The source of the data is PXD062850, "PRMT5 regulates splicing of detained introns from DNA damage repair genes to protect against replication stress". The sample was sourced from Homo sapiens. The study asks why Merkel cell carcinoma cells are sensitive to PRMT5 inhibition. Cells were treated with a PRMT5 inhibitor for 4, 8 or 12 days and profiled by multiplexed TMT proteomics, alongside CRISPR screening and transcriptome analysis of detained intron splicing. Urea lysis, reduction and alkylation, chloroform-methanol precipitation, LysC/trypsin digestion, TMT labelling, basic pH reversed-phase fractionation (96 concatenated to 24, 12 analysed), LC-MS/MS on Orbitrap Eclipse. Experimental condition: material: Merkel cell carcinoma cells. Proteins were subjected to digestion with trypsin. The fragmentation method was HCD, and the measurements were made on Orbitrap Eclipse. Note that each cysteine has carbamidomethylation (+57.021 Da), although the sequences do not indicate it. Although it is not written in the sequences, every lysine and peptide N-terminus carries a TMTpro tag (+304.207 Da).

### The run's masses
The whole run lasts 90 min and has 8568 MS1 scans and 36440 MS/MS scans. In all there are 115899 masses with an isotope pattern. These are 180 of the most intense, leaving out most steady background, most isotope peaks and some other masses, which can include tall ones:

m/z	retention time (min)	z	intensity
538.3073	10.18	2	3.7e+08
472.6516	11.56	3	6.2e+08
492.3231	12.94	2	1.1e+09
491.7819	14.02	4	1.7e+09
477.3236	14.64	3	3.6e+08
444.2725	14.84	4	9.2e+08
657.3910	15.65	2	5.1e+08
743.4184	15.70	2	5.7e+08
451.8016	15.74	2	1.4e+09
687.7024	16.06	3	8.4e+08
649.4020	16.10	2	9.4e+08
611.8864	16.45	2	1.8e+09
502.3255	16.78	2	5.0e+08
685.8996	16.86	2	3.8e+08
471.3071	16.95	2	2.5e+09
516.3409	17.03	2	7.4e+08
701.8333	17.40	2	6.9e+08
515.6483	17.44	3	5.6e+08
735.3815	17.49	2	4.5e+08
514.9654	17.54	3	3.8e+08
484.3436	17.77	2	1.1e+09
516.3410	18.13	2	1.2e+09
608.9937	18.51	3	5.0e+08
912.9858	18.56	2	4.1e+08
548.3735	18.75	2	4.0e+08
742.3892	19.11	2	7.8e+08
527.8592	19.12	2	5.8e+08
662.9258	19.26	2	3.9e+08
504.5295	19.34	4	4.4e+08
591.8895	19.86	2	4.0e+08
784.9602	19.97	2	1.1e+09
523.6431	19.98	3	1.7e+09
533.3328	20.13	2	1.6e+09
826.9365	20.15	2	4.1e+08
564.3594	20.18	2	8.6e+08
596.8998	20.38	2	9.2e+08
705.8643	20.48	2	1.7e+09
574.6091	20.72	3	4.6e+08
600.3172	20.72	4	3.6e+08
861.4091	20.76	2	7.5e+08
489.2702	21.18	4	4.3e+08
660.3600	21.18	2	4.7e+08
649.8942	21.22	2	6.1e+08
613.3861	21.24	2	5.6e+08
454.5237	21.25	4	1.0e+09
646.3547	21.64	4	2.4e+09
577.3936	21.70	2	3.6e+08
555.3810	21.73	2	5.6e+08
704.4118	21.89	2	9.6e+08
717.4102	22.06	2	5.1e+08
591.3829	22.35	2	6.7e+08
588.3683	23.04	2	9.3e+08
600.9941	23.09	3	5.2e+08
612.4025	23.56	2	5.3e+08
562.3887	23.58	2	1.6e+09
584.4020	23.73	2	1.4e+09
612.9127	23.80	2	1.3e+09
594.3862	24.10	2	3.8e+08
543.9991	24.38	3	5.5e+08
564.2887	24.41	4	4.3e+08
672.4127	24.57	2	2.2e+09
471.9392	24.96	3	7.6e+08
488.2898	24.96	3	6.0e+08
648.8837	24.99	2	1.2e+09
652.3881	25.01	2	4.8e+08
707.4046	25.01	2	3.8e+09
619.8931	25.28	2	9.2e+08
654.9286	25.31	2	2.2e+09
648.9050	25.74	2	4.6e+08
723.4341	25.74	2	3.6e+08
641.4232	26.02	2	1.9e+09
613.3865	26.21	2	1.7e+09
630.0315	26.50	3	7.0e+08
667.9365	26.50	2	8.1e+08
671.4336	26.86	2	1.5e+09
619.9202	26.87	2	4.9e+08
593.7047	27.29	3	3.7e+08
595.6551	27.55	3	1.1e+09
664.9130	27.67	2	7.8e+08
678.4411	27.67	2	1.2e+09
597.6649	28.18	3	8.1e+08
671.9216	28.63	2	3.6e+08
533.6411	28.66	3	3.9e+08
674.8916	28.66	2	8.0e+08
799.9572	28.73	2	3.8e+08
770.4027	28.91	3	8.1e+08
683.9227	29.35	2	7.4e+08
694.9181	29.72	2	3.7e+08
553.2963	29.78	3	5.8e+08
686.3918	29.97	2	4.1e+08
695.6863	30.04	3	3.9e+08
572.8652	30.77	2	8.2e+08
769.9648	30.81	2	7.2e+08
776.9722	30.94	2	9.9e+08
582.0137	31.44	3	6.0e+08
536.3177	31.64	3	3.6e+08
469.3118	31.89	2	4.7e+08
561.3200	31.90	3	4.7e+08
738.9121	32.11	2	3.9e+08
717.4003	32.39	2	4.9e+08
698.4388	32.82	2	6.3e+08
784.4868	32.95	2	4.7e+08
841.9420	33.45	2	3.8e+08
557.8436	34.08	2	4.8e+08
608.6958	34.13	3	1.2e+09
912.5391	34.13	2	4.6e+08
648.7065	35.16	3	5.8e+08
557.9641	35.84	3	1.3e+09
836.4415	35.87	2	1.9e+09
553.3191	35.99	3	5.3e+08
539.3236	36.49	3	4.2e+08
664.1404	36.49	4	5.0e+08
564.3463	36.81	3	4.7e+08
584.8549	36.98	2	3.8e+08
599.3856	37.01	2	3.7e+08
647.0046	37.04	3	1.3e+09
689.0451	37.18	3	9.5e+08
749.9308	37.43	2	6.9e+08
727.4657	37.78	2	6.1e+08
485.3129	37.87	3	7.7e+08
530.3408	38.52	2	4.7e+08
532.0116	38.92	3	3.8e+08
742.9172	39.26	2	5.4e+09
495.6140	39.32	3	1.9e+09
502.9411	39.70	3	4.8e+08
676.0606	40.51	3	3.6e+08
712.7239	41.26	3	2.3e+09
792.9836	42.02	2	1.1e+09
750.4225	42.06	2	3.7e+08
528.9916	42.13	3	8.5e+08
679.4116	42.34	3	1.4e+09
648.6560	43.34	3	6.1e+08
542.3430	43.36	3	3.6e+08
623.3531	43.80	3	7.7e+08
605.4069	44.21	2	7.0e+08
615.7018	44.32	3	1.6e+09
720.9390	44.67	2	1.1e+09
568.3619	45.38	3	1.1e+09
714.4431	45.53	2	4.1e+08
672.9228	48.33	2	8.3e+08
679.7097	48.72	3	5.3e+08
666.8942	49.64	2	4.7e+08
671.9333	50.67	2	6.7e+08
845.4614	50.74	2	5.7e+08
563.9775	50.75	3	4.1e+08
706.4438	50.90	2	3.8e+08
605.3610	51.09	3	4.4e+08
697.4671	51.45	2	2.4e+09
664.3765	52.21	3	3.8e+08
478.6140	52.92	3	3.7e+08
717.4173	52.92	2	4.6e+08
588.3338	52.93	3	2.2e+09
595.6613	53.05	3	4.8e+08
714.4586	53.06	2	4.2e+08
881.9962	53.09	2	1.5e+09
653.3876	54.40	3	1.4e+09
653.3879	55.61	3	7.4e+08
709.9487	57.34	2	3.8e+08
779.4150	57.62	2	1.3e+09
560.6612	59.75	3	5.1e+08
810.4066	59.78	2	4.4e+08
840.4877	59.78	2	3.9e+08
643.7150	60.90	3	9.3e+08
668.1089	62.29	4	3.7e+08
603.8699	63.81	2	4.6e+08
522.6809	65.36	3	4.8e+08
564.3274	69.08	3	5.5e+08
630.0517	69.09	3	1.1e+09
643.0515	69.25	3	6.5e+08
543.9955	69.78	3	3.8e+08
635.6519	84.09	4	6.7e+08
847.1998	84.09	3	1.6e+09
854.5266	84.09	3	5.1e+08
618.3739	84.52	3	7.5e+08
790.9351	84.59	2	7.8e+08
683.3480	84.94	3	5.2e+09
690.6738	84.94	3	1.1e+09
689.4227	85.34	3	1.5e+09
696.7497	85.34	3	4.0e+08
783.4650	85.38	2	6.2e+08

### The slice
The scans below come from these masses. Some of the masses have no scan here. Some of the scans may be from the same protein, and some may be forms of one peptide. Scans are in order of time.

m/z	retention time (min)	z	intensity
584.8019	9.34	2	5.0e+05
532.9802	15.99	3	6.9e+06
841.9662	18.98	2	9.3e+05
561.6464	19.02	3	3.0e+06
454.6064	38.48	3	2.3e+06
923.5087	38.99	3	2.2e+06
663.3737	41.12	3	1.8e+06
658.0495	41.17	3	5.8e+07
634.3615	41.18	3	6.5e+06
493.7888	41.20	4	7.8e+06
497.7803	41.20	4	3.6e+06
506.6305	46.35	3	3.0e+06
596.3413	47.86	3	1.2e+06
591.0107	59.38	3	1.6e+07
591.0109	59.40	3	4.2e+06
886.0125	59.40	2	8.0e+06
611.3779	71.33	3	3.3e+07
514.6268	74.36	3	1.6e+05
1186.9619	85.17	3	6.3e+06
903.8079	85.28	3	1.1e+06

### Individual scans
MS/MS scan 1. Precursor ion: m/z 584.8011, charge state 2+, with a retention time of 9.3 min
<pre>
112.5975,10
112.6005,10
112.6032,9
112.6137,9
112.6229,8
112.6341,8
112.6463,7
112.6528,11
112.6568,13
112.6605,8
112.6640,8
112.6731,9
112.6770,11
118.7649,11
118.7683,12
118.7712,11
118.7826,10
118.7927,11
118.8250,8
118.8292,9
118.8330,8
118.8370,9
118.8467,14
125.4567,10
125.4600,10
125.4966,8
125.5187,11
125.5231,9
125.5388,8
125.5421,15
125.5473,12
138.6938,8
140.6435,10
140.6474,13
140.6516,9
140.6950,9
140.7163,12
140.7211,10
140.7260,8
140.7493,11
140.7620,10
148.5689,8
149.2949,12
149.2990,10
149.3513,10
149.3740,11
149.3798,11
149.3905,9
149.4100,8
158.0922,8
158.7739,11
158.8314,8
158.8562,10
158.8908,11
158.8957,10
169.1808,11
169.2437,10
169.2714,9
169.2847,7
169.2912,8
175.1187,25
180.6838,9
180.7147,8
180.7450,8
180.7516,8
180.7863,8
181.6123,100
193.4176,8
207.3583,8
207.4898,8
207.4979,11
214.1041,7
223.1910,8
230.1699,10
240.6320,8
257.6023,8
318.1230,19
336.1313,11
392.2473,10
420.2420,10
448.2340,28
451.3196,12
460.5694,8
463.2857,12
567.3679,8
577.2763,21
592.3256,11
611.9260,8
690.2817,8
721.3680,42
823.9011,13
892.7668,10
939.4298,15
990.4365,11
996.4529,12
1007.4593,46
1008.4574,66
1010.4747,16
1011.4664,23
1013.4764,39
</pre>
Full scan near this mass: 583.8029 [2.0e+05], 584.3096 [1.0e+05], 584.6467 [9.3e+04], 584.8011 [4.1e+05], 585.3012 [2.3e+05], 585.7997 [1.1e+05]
Fragment matches: 158.0922 [y1-NH3], 175.1187 [y1], 318.1230 [y2-NH3], 392.2473 [b1], 448.2340 [y3], 463.2857 [b2], 577.2763 [y4], 592.3256 [b3], 721.3680 [b4]
Suggested sequence: SAEEICR (confidence 0.90)
Protein: Formin-like protein 3 (FMNL3, Q8IVF7)

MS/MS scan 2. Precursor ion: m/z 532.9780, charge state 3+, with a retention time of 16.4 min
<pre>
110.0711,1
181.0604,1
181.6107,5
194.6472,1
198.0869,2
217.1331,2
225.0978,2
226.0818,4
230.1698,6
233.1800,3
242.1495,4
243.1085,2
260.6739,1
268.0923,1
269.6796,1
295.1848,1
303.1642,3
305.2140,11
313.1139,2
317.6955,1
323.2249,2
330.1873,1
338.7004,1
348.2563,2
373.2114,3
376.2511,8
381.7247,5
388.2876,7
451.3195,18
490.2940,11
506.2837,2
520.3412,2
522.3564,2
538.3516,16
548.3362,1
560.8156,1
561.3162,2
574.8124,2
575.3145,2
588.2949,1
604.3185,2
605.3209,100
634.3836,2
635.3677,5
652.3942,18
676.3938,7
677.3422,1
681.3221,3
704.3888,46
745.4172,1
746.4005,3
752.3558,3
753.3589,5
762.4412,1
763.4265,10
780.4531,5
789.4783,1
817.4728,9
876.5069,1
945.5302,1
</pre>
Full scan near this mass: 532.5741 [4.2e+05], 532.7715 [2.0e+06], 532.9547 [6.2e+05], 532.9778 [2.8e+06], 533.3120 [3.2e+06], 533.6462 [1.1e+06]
Fragment matches: 242.1495 [int IQ], 243.1085 [int QN], 260.6739 [y2-H2O^2], 269.6796 [y2^2], 305.2140 [tag ion], 317.6955 [y3-H2O^2], 348.2563 [a1], 376.2511 [b1], 381.7247 [y4-H2O^2], 451.3195 [y1], 490.2940 [b2], 520.3412 [y2-H2O], 538.3516 [y2], 588.2949 [b3-NH3], 605.3209 [b3], 634.3836 [y3-H2O], 635.3677 [y3-NH3], 652.3942 [y3], 676.3938 [a4], 704.3888 [b4], 762.4412 [y4-H2O], 763.4265 [y4-NH3], 780.4531 [y4], 789.4783 [a5], 817.4728 [b5], 876.5069 [y5-NH3], 945.5302 [b6]
Suggested sequence: ANDVIQNSK (confidence 0.99)
Protein: Regulation of nuclear pre-mRNA domain-containing protein 1B (RPRD1B, Q9NQG5) (or a close relative)

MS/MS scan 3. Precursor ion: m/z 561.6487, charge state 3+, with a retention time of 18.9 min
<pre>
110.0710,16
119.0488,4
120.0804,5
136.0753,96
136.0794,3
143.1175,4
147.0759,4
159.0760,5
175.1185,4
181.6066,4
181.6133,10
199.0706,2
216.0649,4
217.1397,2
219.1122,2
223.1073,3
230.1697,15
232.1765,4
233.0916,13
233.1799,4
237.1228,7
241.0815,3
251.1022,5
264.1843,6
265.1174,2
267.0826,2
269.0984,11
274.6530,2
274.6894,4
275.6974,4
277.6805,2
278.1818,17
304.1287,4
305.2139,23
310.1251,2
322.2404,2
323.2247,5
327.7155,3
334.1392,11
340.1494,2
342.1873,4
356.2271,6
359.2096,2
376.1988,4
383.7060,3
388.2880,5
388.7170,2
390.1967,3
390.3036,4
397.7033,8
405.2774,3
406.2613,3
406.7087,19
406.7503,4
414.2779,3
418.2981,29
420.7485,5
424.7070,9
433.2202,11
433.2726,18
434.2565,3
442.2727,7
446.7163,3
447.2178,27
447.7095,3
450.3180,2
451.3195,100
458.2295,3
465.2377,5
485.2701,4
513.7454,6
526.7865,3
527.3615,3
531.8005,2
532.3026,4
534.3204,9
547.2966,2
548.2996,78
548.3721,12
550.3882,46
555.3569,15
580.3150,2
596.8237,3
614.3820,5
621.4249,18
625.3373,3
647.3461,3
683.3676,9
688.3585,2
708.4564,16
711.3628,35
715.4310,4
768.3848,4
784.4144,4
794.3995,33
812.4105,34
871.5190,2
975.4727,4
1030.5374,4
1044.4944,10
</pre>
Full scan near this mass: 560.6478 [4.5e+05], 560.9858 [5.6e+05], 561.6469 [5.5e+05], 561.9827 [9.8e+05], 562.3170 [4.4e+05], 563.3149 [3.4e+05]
Fragment matches: 136.0753 [imm. Y], 159.0760 [int SA], 223.1073 [int YS-CO], 233.0916 [int YS-H2O], 237.1228 [int YT-CO], 251.1022 [int YS], 265.1174 [int YT], 275.6974 [y2^2], 305.2139 [tag ion], 405.2774 [a1], 433.2726 [b1], 451.3195 [y1], 548.2996 [b2], 550.3882 [y2], 621.4249 [y3], 683.3676 [a3], 708.4564 [y4], 711.3628 [b3], 784.4144 [a4], 794.3995 [b4-H2O], 812.4105 [b4], 871.5190 [y5], 975.4727 [b5], 1044.4944 [b6-H2O]
Suggested sequence: QDYTYSAVK (confidence 0.99)
Protein: Calcium uniporter regulatory subunit MCUb, mitochondrial (MCUB, Q9NWR8)

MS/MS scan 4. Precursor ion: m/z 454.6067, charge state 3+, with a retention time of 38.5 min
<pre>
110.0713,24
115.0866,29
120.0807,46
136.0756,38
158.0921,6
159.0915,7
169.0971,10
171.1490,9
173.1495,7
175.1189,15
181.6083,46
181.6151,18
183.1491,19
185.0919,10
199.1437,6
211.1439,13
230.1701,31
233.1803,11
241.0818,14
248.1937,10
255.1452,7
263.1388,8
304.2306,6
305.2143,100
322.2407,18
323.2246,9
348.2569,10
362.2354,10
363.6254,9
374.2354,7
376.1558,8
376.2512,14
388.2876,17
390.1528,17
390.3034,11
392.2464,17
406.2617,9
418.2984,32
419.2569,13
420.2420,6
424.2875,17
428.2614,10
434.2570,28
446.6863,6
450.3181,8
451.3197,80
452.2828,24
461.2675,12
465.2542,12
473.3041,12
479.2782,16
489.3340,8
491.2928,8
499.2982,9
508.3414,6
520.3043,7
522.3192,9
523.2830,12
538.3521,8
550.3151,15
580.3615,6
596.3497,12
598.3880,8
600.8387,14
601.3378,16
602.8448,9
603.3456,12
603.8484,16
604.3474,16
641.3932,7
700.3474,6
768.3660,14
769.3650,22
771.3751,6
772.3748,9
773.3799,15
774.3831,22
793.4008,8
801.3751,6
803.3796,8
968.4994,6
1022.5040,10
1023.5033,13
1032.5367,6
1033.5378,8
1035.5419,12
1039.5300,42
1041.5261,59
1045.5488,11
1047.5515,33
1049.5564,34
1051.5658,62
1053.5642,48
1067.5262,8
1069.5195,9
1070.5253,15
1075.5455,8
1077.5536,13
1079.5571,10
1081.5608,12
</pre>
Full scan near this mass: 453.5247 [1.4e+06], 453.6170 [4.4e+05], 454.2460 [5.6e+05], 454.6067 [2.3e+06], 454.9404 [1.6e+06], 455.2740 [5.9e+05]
Fragment matches: none
Suggested sequence: no peptide assigned

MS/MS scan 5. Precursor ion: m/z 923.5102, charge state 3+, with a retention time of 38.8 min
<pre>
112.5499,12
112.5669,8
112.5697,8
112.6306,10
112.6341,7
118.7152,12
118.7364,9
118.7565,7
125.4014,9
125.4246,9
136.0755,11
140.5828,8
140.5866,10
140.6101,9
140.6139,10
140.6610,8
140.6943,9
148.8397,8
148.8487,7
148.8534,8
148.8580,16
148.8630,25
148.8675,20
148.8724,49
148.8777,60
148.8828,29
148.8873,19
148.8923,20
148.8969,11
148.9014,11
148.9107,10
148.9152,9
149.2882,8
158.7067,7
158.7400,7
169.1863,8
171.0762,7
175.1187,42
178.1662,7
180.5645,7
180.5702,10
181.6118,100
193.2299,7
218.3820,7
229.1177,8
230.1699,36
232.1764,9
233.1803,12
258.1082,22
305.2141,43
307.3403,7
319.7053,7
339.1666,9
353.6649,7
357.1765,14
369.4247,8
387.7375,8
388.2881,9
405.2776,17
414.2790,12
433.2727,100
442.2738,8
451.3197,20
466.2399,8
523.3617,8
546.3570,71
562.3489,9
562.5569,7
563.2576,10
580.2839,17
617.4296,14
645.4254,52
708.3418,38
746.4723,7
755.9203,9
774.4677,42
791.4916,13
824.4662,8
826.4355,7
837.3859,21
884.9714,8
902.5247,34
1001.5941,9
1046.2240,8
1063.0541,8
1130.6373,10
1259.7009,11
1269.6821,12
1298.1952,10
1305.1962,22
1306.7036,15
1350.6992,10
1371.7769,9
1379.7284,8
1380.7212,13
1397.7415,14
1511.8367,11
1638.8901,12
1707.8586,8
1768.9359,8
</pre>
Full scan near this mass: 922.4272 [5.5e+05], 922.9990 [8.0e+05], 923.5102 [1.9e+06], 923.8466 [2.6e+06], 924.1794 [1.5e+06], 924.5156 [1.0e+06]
Fragment matches: 136.0755 [imm. Y], 175.1187 [y1], 305.2141 [tag ion], 339.1666 [int VEQ-H2O], 357.1765 [int VEQ], 405.2776 [a1], 433.2727 [b1], 466.2399 [y3], 546.3570 [b2], 563.2576 [y4-NH3], 580.2839 [y4], 617.4296 [a3], 645.4254 [b3], 708.3418 [y5], 746.4723 [a4], 755.9203 [y9^2], 774.4677 [b4], 837.3859 [y6], 902.5247 [b5], 1001.5941 [b6], 1130.6373 [b7], 1269.6821 [y7], 1371.7769 [b9], 1379.7284 [y8-H2O], 1380.7212 [y8-NH3], 1397.7415 [y8], 1638.8901 [y10]
Suggested sequence: QLVEQVEQIQKEQNYQR (confidence 0.99)
Protein: Transmembrane emp24 domain-containing protein 9 (TMED9, Q9BVK6)

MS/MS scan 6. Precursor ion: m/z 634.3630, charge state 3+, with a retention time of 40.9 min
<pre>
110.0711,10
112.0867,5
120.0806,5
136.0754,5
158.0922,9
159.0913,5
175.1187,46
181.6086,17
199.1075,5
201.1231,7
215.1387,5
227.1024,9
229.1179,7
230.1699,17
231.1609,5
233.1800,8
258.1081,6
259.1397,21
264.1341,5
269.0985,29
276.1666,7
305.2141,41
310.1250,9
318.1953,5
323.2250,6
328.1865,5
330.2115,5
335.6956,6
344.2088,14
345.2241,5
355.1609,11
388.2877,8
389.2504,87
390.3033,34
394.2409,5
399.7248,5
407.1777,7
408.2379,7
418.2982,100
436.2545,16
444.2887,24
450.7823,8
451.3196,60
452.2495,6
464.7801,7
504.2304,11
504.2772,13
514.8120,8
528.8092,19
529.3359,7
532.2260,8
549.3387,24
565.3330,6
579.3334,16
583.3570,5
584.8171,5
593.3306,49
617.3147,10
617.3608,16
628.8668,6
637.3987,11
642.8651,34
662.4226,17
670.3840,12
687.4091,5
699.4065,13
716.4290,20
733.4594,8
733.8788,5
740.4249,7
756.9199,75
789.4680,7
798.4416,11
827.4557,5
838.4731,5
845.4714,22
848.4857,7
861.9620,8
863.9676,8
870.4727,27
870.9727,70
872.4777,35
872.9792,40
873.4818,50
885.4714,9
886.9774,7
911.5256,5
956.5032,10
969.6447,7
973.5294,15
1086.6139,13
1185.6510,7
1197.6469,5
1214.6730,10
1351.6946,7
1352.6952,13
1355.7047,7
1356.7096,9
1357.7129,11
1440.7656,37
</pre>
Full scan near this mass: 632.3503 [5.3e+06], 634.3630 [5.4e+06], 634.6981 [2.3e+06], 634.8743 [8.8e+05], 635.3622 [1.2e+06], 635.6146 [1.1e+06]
Fragment matches: 112.0867 [imm. R-NH3], 158.0922 [y1-NH3], 175.1187 [y1], 231.1609 [b1^2], 259.1397 [y2-NH3], 276.1666 [y2], 305.2141 [tag ion], 328.1865 [int VLD], 335.6956 [b3-NH3^2], 344.2088 [b3^2], 355.1609 [int PEQ], 389.2504 [y3], 399.7248 [b4-NH3^2], 408.2379 [b4^2], 464.7801 [b5^2], 504.2772 [y4], 528.8092 [b6^2], 584.8171 [b7-NH3^2], 593.3306 [b7^2], 617.3608 [y5], 642.8651 [b8^2], 670.3840 [b3-NH3], 687.4091 [b3], 699.4065 [b9^2], 716.4290 [y6], 756.9199 [b10^2], 798.4416 [b4-NH3], 827.4557 [y7-H2O], 845.4714 [y7], 911.5256 [b5-NH3], 956.5032 [y8-NH3], 973.5294 [y8], 1086.6139 [y9], 1185.6510 [b7], 1197.6469 [y10-NH3], 1214.6730 [y10], 1440.7656 [y12]
Suggested sequence: RPEQLQEVLDITR (confidence 0.99)
Protein: Inositol hexakisphosphate and diphosphoinositol-pentakisphosphate kinase 1 (PPIP5K1, Q6PFW1)

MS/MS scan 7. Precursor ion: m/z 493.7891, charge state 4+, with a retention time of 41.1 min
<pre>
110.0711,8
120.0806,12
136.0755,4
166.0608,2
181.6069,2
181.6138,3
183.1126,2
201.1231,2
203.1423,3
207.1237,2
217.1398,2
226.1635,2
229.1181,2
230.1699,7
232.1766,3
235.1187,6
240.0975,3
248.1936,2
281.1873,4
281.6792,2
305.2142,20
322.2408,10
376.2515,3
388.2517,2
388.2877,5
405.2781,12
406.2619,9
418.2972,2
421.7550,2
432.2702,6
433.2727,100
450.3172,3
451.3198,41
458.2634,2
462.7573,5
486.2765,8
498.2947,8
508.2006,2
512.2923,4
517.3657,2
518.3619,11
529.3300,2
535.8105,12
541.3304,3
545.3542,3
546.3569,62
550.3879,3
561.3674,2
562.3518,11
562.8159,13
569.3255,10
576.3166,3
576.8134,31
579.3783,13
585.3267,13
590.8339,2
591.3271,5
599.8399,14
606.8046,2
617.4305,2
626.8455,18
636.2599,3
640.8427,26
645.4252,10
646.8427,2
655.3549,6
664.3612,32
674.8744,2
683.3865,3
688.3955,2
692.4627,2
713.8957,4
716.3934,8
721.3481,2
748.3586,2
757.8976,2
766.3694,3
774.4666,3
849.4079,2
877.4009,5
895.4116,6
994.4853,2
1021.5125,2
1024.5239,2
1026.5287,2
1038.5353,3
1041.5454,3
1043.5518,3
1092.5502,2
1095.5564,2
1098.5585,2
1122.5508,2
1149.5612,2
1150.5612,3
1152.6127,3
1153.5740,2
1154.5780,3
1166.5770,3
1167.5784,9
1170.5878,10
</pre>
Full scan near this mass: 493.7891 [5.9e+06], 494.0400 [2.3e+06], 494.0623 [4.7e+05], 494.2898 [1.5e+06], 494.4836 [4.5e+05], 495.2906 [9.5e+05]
Against scan 5, this peptide measures about 796.38 Da lighter. Shared peaks include that scan's b1, b2, b3 and b4.
Fragment matches: 201.1231 [int VE-CO], 226.1635 [y1^2], 229.1181 [int VE], 281.6792 [y2-NH3^2], 305.2142 [tag ion], 405.2781 [a1], 433.2727 [b1], 451.3198 [y1], 486.2765 [y5^2], 508.2006 [int EQVE(+21.98)], 518.3619 [a2], 529.3300 [b2-NH3], 535.8105 [y6^2], 546.3569 [b2], 561.3674 [y2-H2O], 562.3518 [y2-NH3], 579.3783 [y2], 590.8339 [y7-H2O^2], 591.3271 [y7-NH3^2], 599.8399 [y7^2], 617.4305 [a3], 645.4252 [b3], 655.3549 [y8-H2O^2], 664.3612 [y8^2], 692.4627 [y3], 713.8957 [y9^2], 774.4666 [b4], 1152.6127 [b7]
Suggested sequence: QLVEQVEQIQK, carrying a sodium ion in place of a proton (+21.982 Da) at an undetermined site (confidence 0.90)
Protein: Transmembrane emp24 domain-containing protein 9 (TMED9, Q9BVK6)

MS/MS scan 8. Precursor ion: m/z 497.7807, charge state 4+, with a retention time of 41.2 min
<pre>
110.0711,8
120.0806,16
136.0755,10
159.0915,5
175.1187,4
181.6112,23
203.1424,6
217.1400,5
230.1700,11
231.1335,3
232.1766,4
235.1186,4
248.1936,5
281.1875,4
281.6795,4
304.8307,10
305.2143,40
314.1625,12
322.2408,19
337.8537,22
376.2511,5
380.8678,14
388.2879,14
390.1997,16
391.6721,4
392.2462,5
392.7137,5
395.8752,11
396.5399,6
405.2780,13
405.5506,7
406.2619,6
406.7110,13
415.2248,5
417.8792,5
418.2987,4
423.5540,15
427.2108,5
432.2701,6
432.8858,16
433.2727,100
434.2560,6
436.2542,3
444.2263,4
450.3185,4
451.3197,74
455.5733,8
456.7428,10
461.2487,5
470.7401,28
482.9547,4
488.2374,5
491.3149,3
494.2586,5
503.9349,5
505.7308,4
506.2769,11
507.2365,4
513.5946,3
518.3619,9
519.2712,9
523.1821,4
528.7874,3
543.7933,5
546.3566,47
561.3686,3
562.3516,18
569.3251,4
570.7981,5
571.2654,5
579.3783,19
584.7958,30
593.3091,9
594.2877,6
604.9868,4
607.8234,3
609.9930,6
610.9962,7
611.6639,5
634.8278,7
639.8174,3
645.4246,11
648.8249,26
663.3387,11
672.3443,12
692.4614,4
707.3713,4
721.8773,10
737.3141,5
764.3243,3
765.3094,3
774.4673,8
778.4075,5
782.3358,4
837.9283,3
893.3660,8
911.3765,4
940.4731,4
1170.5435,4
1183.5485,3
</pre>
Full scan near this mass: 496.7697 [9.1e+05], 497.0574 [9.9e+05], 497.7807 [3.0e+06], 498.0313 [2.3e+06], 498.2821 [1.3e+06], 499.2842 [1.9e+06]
Against scan 7, the neutral mass is about 15.97 Da heavier. Shared peaks include that scan's b1, b2, b3, b4, y1, y2 and y3. Moved by the same mass, divided by the ion's charge: that scan's y5^2 to 494.2586, y6^2 to 543.7933, y7^2 to 607.8234, y8^2 to 672.3443, y9^2 to 721.8773.
Fragment matches: 281.6795 [y2-NH3^2], 305.2143 [tag ion], 405.2780 [a1], 433.2727 [b1], 451.3197 [y1], 494.2586 [y5^2], 518.3619 [a2], 523.1821 [int QVE(+37.95)Q], 543.7933 [y6^2], 546.3566 [b2], 561.3686 [y2-H2O], 562.3516 [y2-NH3], 579.3783 [y2], 607.8234 [y7^2], 645.4246 [b3], 663.3387 [y8-H2O^2], 672.3443 [y8^2], 692.4614 [y3], 721.8773 [y9^2], 774.4673 [b4]
Suggested sequence: QLVEQVEQIQK with a calcium ion in place of two protons (+37.947 Da) (unlocalised) (confidence 0.90)
Protein: Transmembrane emp24 domain-containing protein 9 (TMED9, Q9BVK6)

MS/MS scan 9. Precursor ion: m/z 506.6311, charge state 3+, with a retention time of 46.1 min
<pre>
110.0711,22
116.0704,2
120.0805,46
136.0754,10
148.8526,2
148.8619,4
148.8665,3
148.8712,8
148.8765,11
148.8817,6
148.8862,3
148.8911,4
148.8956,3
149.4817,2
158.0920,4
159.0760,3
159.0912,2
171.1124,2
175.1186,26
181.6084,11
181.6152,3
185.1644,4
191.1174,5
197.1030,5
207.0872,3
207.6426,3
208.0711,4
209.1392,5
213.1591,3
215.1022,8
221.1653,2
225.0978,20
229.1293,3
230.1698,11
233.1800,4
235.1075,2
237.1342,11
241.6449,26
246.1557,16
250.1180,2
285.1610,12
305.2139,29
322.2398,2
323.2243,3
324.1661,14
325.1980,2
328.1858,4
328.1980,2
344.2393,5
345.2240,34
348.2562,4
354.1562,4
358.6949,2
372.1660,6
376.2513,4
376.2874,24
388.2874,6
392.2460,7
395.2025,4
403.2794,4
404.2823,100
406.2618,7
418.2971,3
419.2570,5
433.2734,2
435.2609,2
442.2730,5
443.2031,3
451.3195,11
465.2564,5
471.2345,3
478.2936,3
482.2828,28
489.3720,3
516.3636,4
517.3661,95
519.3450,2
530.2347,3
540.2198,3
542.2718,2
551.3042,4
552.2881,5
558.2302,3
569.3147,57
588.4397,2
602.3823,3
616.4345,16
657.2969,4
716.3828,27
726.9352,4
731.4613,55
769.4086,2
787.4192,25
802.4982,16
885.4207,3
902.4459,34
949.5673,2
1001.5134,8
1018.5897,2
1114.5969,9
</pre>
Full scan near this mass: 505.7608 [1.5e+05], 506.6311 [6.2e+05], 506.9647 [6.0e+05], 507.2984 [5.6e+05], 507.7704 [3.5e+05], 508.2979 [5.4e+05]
Fragment matches: 110.0711 [imm. H], 120.0805 [imm. F], 158.0920 [y1-NH3], 171.1124 [int VA], 175.1186 [y1], 185.1644 [int LV-CO], 197.1030 [int SH-CO], 207.0872 [int SH-H2O], 209.1392 [int HV-CO], 213.1591 [int LV], 215.1022 [int VD], 225.0978 [int SH], 229.1293 [y2-NH3], 235.1075 [int FS], 237.1342 [int HV], 241.6449 [y4^2], 246.1557 [y2], 285.1610 [y5^2], 305.2139 [tag ion], 324.1661 [int SHV], 328.1858 [int LVD], 328.1980 [y3-NH3], 345.2240 [y3], 354.1562 [int FSH-H2O], 358.6949 [y6^2], 372.1660 [int FSH], 376.2874 [a1], 395.2025 [int SHVA], 404.2823 [b1], 443.2031 [int AFSH], 465.2564 [y4-NH3], 471.2345 [int FSHV], 482.2828 [y4], 489.3720 [a2], 517.3661 [b2], 551.3042 [y5-H2O], 552.2881 [y5-NH3], 569.3147 [y5], 588.4397 [a3], 616.4345 [b3], 716.3828 [y6], 731.4613 [b4], 769.4086 [y7-H2O], 787.4192 [y7], 802.4982 [b5], 885.4207 [y8-NH3], 902.4459 [y8], 949.5673 [b6], 1001.5134 [y9], 1018.5897 [b7-H2O], 1114.5969 [y10]
Suggested sequence: VLVDAFSHVAR (confidence 0.99)
Protein: Regulation of nuclear pre-mRNA domain-containing protein 1B (RPRD1B, Q9NQG5)

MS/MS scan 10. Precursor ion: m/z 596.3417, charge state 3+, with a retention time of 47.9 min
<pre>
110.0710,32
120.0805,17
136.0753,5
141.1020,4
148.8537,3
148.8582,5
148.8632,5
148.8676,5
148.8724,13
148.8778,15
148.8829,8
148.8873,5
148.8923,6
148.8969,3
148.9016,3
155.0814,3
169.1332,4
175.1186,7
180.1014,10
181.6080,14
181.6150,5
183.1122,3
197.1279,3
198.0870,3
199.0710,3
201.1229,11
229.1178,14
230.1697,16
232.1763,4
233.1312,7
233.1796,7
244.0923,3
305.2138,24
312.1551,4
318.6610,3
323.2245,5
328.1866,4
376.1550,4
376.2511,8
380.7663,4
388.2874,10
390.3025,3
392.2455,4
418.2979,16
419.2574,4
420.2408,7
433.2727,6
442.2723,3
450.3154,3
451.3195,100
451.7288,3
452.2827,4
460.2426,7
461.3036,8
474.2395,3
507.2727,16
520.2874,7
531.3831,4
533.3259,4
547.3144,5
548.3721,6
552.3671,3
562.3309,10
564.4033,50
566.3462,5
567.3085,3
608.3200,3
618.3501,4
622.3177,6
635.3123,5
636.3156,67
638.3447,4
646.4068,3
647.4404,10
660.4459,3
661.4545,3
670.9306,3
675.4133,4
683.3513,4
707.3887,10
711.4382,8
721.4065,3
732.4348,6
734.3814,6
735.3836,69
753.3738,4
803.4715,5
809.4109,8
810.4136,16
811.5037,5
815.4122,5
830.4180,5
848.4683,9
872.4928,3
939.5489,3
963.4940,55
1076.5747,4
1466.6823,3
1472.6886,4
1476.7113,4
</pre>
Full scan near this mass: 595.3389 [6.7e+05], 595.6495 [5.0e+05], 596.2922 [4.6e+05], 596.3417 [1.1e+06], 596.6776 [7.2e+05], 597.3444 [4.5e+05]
Fragment matches: 201.1229 [int EV-CO], 229.1178 [int EV], 305.2138 [tag ion], 328.1866 [int VID], 376.1550 [int DLM(+15.99)], 392.2455 [b1], 451.3195 [y1], 507.2727 [b2], 564.4033 [y2], 608.3200 [a3], 636.3156 [b3], 647.4404 [y3-CH4SO], 707.3887 [a4], 711.4382 [y3], 735.3836 [b4], 848.4683 [b5], 939.5489 [y5], 963.4940 [b6], 1076.5747 [b7]
Suggested sequence: SDEVIDLM(+15.99)IK (confidence 0.99)
Protein: PHD finger protein 10 (PHF10, Q8WUB8)

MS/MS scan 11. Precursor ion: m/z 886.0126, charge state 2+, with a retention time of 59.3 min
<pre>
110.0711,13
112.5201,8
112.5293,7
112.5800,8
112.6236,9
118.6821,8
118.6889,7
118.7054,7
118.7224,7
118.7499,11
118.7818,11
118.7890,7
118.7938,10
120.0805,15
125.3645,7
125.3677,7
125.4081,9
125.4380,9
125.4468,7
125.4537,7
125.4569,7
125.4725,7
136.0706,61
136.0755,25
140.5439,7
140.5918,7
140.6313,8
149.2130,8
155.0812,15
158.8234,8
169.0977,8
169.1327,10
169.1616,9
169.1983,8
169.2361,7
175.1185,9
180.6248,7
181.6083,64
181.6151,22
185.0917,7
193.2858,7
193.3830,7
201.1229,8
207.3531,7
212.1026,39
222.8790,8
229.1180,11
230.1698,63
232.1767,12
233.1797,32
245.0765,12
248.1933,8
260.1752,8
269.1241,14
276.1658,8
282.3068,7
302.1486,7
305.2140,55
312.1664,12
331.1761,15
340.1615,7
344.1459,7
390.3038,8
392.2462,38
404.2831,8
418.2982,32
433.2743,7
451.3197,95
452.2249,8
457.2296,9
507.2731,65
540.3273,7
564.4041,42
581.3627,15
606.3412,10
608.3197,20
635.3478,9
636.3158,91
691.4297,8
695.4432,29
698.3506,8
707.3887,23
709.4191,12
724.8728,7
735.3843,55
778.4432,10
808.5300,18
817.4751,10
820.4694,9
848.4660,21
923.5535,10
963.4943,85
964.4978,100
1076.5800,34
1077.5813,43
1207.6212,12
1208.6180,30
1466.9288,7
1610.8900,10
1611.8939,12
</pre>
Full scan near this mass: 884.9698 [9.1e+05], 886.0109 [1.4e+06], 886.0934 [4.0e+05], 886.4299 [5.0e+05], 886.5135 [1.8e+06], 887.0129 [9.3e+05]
Compared with scan 10, this peptide measures about 15.99 Da lighter. Shared peaks include scan 10's b2, b3, b4, b5, b6, b7, y1 and y2. Shifted by that mass: scan 10's y3 to 695.4432, y5 to 923.5535.
Fragment matches: 305.2140 [tag ion], 344.1459 [int DEV], 392.2462 [b1], 451.3197 [y1], 457.2296 [int DEVI], 507.2731 [b2], 564.4041 [y2], 608.3197 [a3], 636.3158 [b3], 695.4432 [y3], 707.3887 [a4], 735.3843 [b4], 808.5300 [y4], 820.4694 [a5], 848.4660 [b5], 923.5535 [y5], 963.4943 [b6], 964.4978 [b6 13C], 1076.5800 [b7], 1077.5813 [b7 13C], 1207.6212 [b8]
Suggested sequence: SDEVIDLMIK (confidence 0.99)
Protein: PHD finger protein 10 (PHF10, Q8WUB8)

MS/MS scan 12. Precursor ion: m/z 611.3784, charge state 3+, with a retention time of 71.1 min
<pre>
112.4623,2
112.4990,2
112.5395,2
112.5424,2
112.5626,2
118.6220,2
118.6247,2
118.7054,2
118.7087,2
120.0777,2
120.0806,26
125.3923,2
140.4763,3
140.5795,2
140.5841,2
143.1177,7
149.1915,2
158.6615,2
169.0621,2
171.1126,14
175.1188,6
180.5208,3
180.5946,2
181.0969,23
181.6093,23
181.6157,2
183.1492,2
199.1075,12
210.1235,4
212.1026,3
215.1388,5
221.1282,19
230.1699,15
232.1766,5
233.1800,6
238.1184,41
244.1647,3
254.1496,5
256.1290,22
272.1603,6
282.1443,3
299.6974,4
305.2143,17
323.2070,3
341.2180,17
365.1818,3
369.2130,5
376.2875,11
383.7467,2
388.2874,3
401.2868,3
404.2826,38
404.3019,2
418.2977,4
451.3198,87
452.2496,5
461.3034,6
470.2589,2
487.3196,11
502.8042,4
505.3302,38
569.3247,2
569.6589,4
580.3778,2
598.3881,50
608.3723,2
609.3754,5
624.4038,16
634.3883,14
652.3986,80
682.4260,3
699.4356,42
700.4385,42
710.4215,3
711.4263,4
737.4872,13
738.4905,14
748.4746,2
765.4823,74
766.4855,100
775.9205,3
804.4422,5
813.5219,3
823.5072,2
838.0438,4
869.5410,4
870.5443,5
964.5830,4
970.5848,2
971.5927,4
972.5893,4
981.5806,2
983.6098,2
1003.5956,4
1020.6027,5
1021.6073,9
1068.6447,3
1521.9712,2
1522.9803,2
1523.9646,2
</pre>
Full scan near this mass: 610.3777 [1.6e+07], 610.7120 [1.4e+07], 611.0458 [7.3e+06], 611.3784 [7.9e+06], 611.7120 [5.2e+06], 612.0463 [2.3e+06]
Fragment matches: 120.0806 [imm. F], 143.1177 [int GI-CO], 171.1126 [int GI], 181.0969 [int PT-H2O], 199.1075 [int PT], 215.1388 [int IT], 238.1184 [int PTG-H2O], 254.1496 [int TGI-H2O], 256.1290 [int PTG], 272.1603 [int TGI], 299.6974 [y2^2], 305.2143 [tag ion], 341.2180 [y3-H2O^2], 369.2130 [int LPTG], 376.2875 [a1], 404.2826 [b1], 451.3198 [y1], 470.2589 [int PTGIT], 487.3196 [b2-H2O], 505.3302 [b2], 580.3778 [y2-H2O], 598.3881 [y2], 624.4038 [a3], 634.3883 [b3-H2O], 652.3986 [b3], 699.4356 [y3], 737.4872 [a4], 765.4823 [b4], 869.5410 [y5], 970.5848 [y6], 1020.6027 [b7]
Suggested sequence: VTFLPTGITFK (confidence 0.99)
Protein: Junctional adhesion molecule A (F11R, Q9Y624)

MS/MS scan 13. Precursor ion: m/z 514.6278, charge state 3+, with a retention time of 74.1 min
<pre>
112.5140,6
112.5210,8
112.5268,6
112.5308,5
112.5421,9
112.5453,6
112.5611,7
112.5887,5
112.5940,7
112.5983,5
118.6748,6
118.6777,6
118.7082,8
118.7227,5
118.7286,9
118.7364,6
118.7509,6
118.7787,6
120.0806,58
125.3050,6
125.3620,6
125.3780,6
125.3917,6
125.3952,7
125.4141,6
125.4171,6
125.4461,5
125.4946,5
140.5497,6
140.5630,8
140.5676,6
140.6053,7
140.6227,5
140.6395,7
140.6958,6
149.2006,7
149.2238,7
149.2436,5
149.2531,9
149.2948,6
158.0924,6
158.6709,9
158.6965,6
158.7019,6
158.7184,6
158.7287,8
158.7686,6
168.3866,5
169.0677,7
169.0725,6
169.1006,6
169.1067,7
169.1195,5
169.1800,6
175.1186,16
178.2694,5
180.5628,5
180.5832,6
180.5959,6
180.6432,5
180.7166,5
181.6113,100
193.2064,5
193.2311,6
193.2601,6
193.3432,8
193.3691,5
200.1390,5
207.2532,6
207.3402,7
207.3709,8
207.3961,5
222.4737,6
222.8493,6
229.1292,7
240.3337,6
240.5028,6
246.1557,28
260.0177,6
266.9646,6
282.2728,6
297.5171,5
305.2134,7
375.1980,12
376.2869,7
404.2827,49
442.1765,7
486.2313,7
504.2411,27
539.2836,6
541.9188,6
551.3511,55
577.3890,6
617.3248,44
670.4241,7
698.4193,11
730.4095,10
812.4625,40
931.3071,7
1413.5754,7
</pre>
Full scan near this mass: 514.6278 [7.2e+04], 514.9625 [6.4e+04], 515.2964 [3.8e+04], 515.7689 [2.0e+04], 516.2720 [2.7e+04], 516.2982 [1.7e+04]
Fragment matches: 120.0806 [imm. F], 158.0924 [y1-NH3], 175.1186 [y1], 229.1292 [y2-NH3], 246.1557 [y2], 305.2134 [tag ion], 375.1980 [y3], 376.2869 [a1], 404.2827 [b1], 486.2313 [y4-H2O], 504.2411 [y4], 551.3511 [b2], 617.3248 [y5], 670.4241 [a3], 698.4193 [b3], 730.4095 [y6], 812.4625 [b4]
Suggested sequence: VFFNILEEAR (confidence 0.99)
Protein: Mitochondrial chaperone BCS1 (BCS1L, Q9Y276)

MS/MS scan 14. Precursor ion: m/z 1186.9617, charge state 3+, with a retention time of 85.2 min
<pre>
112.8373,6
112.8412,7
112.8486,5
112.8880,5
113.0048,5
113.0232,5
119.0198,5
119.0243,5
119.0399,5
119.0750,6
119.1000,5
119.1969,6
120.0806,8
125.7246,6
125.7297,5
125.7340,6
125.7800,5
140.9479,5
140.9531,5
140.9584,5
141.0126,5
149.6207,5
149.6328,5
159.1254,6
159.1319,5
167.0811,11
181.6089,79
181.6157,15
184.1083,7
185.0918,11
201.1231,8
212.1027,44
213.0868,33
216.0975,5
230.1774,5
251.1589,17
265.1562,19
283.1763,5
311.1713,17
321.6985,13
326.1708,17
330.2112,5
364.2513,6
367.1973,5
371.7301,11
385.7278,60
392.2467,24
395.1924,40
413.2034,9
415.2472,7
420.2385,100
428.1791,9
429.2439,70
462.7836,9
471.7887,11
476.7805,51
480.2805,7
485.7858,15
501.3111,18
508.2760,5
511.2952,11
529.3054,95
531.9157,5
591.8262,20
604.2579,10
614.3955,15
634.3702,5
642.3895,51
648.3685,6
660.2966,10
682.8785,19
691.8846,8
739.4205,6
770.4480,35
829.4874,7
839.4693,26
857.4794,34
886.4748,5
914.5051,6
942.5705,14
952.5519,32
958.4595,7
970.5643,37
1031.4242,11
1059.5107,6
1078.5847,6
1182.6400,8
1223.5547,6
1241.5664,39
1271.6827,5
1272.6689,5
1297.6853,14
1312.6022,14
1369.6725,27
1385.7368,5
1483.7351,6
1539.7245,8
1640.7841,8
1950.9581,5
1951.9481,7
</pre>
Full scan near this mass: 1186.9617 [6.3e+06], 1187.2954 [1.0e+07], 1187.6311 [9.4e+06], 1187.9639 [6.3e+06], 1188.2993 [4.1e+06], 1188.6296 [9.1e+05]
Fragment matches: 120.0806 [imm. F], 167.0811 [int PS-H2O], 184.1083 [int PN-CO], 185.0918 [int PS], 201.1231 [int SL], 212.1027 [int PN], 213.0868 [int PD], 216.0975 [int QS], 265.1562 [b2^2], 311.1713 [int PNV], 321.6985 [b3^2], 326.1708 [int LPD], 364.2513 [a1], 385.7278 [b4^2], 392.2467 [b1], 413.2034 [int SLPD], 420.2385 [b5-H2O^2], 428.1791 [int PSAGD], 429.2439 [b5^2], 476.7805 [b6-H2O^2], 485.7858 [b6^2], 501.3111 [a2], 511.2952 [b2-H2O], 529.3054 [b2], 591.8262 [b8^2], 604.2579 [y5], 614.3955 [a3], 642.3895 [b3], 648.3685 [b9^2], 682.8785 [b10-H2O^2], 691.8846 [b10^2], 739.4205 [b11-H2O^2], 770.4480 [b4], 829.4874 [a5], 839.4693 [b5-H2O], 857.4794 [b5], 942.5705 [a6], 952.5519 [b6-H2O], 970.5643 [b6], 1031.4242 [y10], 1182.6400 [b8], 1223.5547 [y12-H2O], 1241.5664 [y12], 1312.6022 [y13], 1539.7245 [y16], 1640.7841 [y17], 1950.9581 [y20], 1951.9481 [y20 13C]
Suggested sequence: SHIQSLPDLSLLPNVTGGLAPLPSAGDLFSTD, carrying a sodium ion in place of a proton (+21.982 Da) at an undetermined site (confidence 0.90)
Protein: Regulation of nuclear pre-mRNA domain-containing protein 1B (RPRD1B, Q9NQG5)

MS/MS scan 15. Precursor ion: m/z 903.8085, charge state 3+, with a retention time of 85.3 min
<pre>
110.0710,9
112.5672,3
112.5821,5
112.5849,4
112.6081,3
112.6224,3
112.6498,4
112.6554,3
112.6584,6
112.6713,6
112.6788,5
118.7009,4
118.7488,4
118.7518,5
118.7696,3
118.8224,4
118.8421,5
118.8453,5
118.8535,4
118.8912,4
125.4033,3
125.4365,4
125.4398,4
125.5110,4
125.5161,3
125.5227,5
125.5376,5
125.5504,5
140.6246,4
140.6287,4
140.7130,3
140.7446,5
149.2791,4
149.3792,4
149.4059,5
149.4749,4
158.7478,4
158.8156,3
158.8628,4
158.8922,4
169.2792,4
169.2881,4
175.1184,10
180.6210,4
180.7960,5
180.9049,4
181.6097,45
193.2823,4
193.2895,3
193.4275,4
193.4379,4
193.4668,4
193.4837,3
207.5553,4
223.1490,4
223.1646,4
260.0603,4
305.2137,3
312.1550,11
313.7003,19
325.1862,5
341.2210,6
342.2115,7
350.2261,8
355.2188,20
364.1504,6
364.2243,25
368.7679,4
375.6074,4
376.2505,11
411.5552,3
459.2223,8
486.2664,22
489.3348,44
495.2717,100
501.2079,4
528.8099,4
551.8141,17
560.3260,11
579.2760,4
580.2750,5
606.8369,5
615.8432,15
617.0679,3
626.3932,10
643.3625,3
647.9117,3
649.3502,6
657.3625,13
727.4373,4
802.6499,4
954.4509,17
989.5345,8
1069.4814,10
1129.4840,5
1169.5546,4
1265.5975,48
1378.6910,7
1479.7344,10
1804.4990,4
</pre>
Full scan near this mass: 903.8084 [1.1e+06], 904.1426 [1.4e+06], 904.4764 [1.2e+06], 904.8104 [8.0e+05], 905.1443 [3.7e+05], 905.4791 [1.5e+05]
Fragment matches: 110.0710 [imm. H], 175.1184 [y1], 305.2137 [tag ion], 312.1550 [int PVD], 313.7003 [b3^2], 355.2188 [b4-H2O^2], 364.1504 [int TFD], 364.2243 [b4^2], 376.2505 [b1], 459.2223 [int PVDF], 486.2664 [b6-H2O^2], 489.3348 [b2], 495.2717 [b6^2], 501.2079 [int HTFD], 551.8141 [b7^2], 579.2760 [y4], 606.8369 [b8-H2O^2], 615.8432 [b8^2], 626.3932 [b3], 657.3625 [b9-H2O^2], 727.4373 [b4], 954.4509 [y7], 989.5345 [b6], 1069.4814 [y8], 1265.5975 [y10], 1378.6910 [y11], 1479.7344 [y12]
Suggested sequence: AIHTFDLQTLPVDFVECLMR (confidence 0.99)
Protein: Formin-like protein 3 (FMNL3, Q8IVF7)

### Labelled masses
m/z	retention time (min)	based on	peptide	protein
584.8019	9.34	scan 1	SAEEICR	FMNL3
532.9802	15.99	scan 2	ANDVIQNSK	RPRD1B (or a close relative)
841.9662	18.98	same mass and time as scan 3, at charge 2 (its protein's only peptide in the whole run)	QDYTYSAVK	MCUB (rests on one peptide)
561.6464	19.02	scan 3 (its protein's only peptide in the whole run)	QDYTYSAVK	MCUB (rests on one peptide)
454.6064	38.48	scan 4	unlabelled	-
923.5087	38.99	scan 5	QLVEQVEQIQKEQNYQR	TMED9
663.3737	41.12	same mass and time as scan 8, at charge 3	QLVEQVEQIQK with a calcium ion in place of two protons (+37.947 Da); the site is not settled	TMED9
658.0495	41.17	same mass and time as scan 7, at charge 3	QLVEQVEQIQK + a sodium ion in place of a proton (+21.982 Da) (site open)	TMED9
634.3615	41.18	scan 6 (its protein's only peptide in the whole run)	RPEQLQEVLDITR	PPIP5K1 (rests on one peptide)
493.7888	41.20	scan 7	QLVEQVEQIQK and a sodium ion in place of a proton (+21.982 Da), position not fixed by the fragments	TMED9
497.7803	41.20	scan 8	QLVEQVEQIQK with a calcium ion in place of two protons (+37.947 Da) (unlocalised)	TMED9
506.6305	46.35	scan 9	VLVDAFSHVAR	RPRD1B
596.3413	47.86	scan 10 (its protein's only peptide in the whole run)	SDEVIDLM(+15.99)IK	PHF10 (rests on one peptide)
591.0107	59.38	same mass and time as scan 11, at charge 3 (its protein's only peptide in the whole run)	SDEVIDLMIK	PHF10 (rests on one peptide)
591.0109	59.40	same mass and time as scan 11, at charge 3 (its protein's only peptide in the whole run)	SDEVIDLMIK	PHF10 (rests on one peptide)
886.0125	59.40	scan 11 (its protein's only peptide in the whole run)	SDEVIDLMIK	PHF10 (rests on one peptide)
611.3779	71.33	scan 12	VTFLPTGITFK	F11R
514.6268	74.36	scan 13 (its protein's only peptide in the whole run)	VFFNILEEAR	BCS1L (rests on one peptide)
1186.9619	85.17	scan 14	SHIQSLPDLSLLPNVTGGLAPLPSAGDLFSTD plus a sodium ion in place of a proton (+21.982 Da), site not determined	RPRD1B
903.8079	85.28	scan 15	AIHTFDLQTLPVDFVECLMR	FMNL3

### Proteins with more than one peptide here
- Scans 1 and 15: 2 peptides of Formin-like protein 3 (FMNL3, Q8IVF7). These scans cover residues 657-683 of its 1028 residues.
- Scans 2, 9 and 14: 3 peptides of Regulation of nuclear pre-mRNA domain-containing protein 1B (RPRD1B, Q9NQG5). These scans cover residues 63-71, 84-94 and 295-326 of its 326 residues. 1 of the peptides could also come from a close relative.
- Scans 5, 7 and 8: 2 peptides of Transmembrane emp24 domain-containing protein 9 (TMED9, Q9BVK6). These scans cover residues 170-186 of its 235 residues.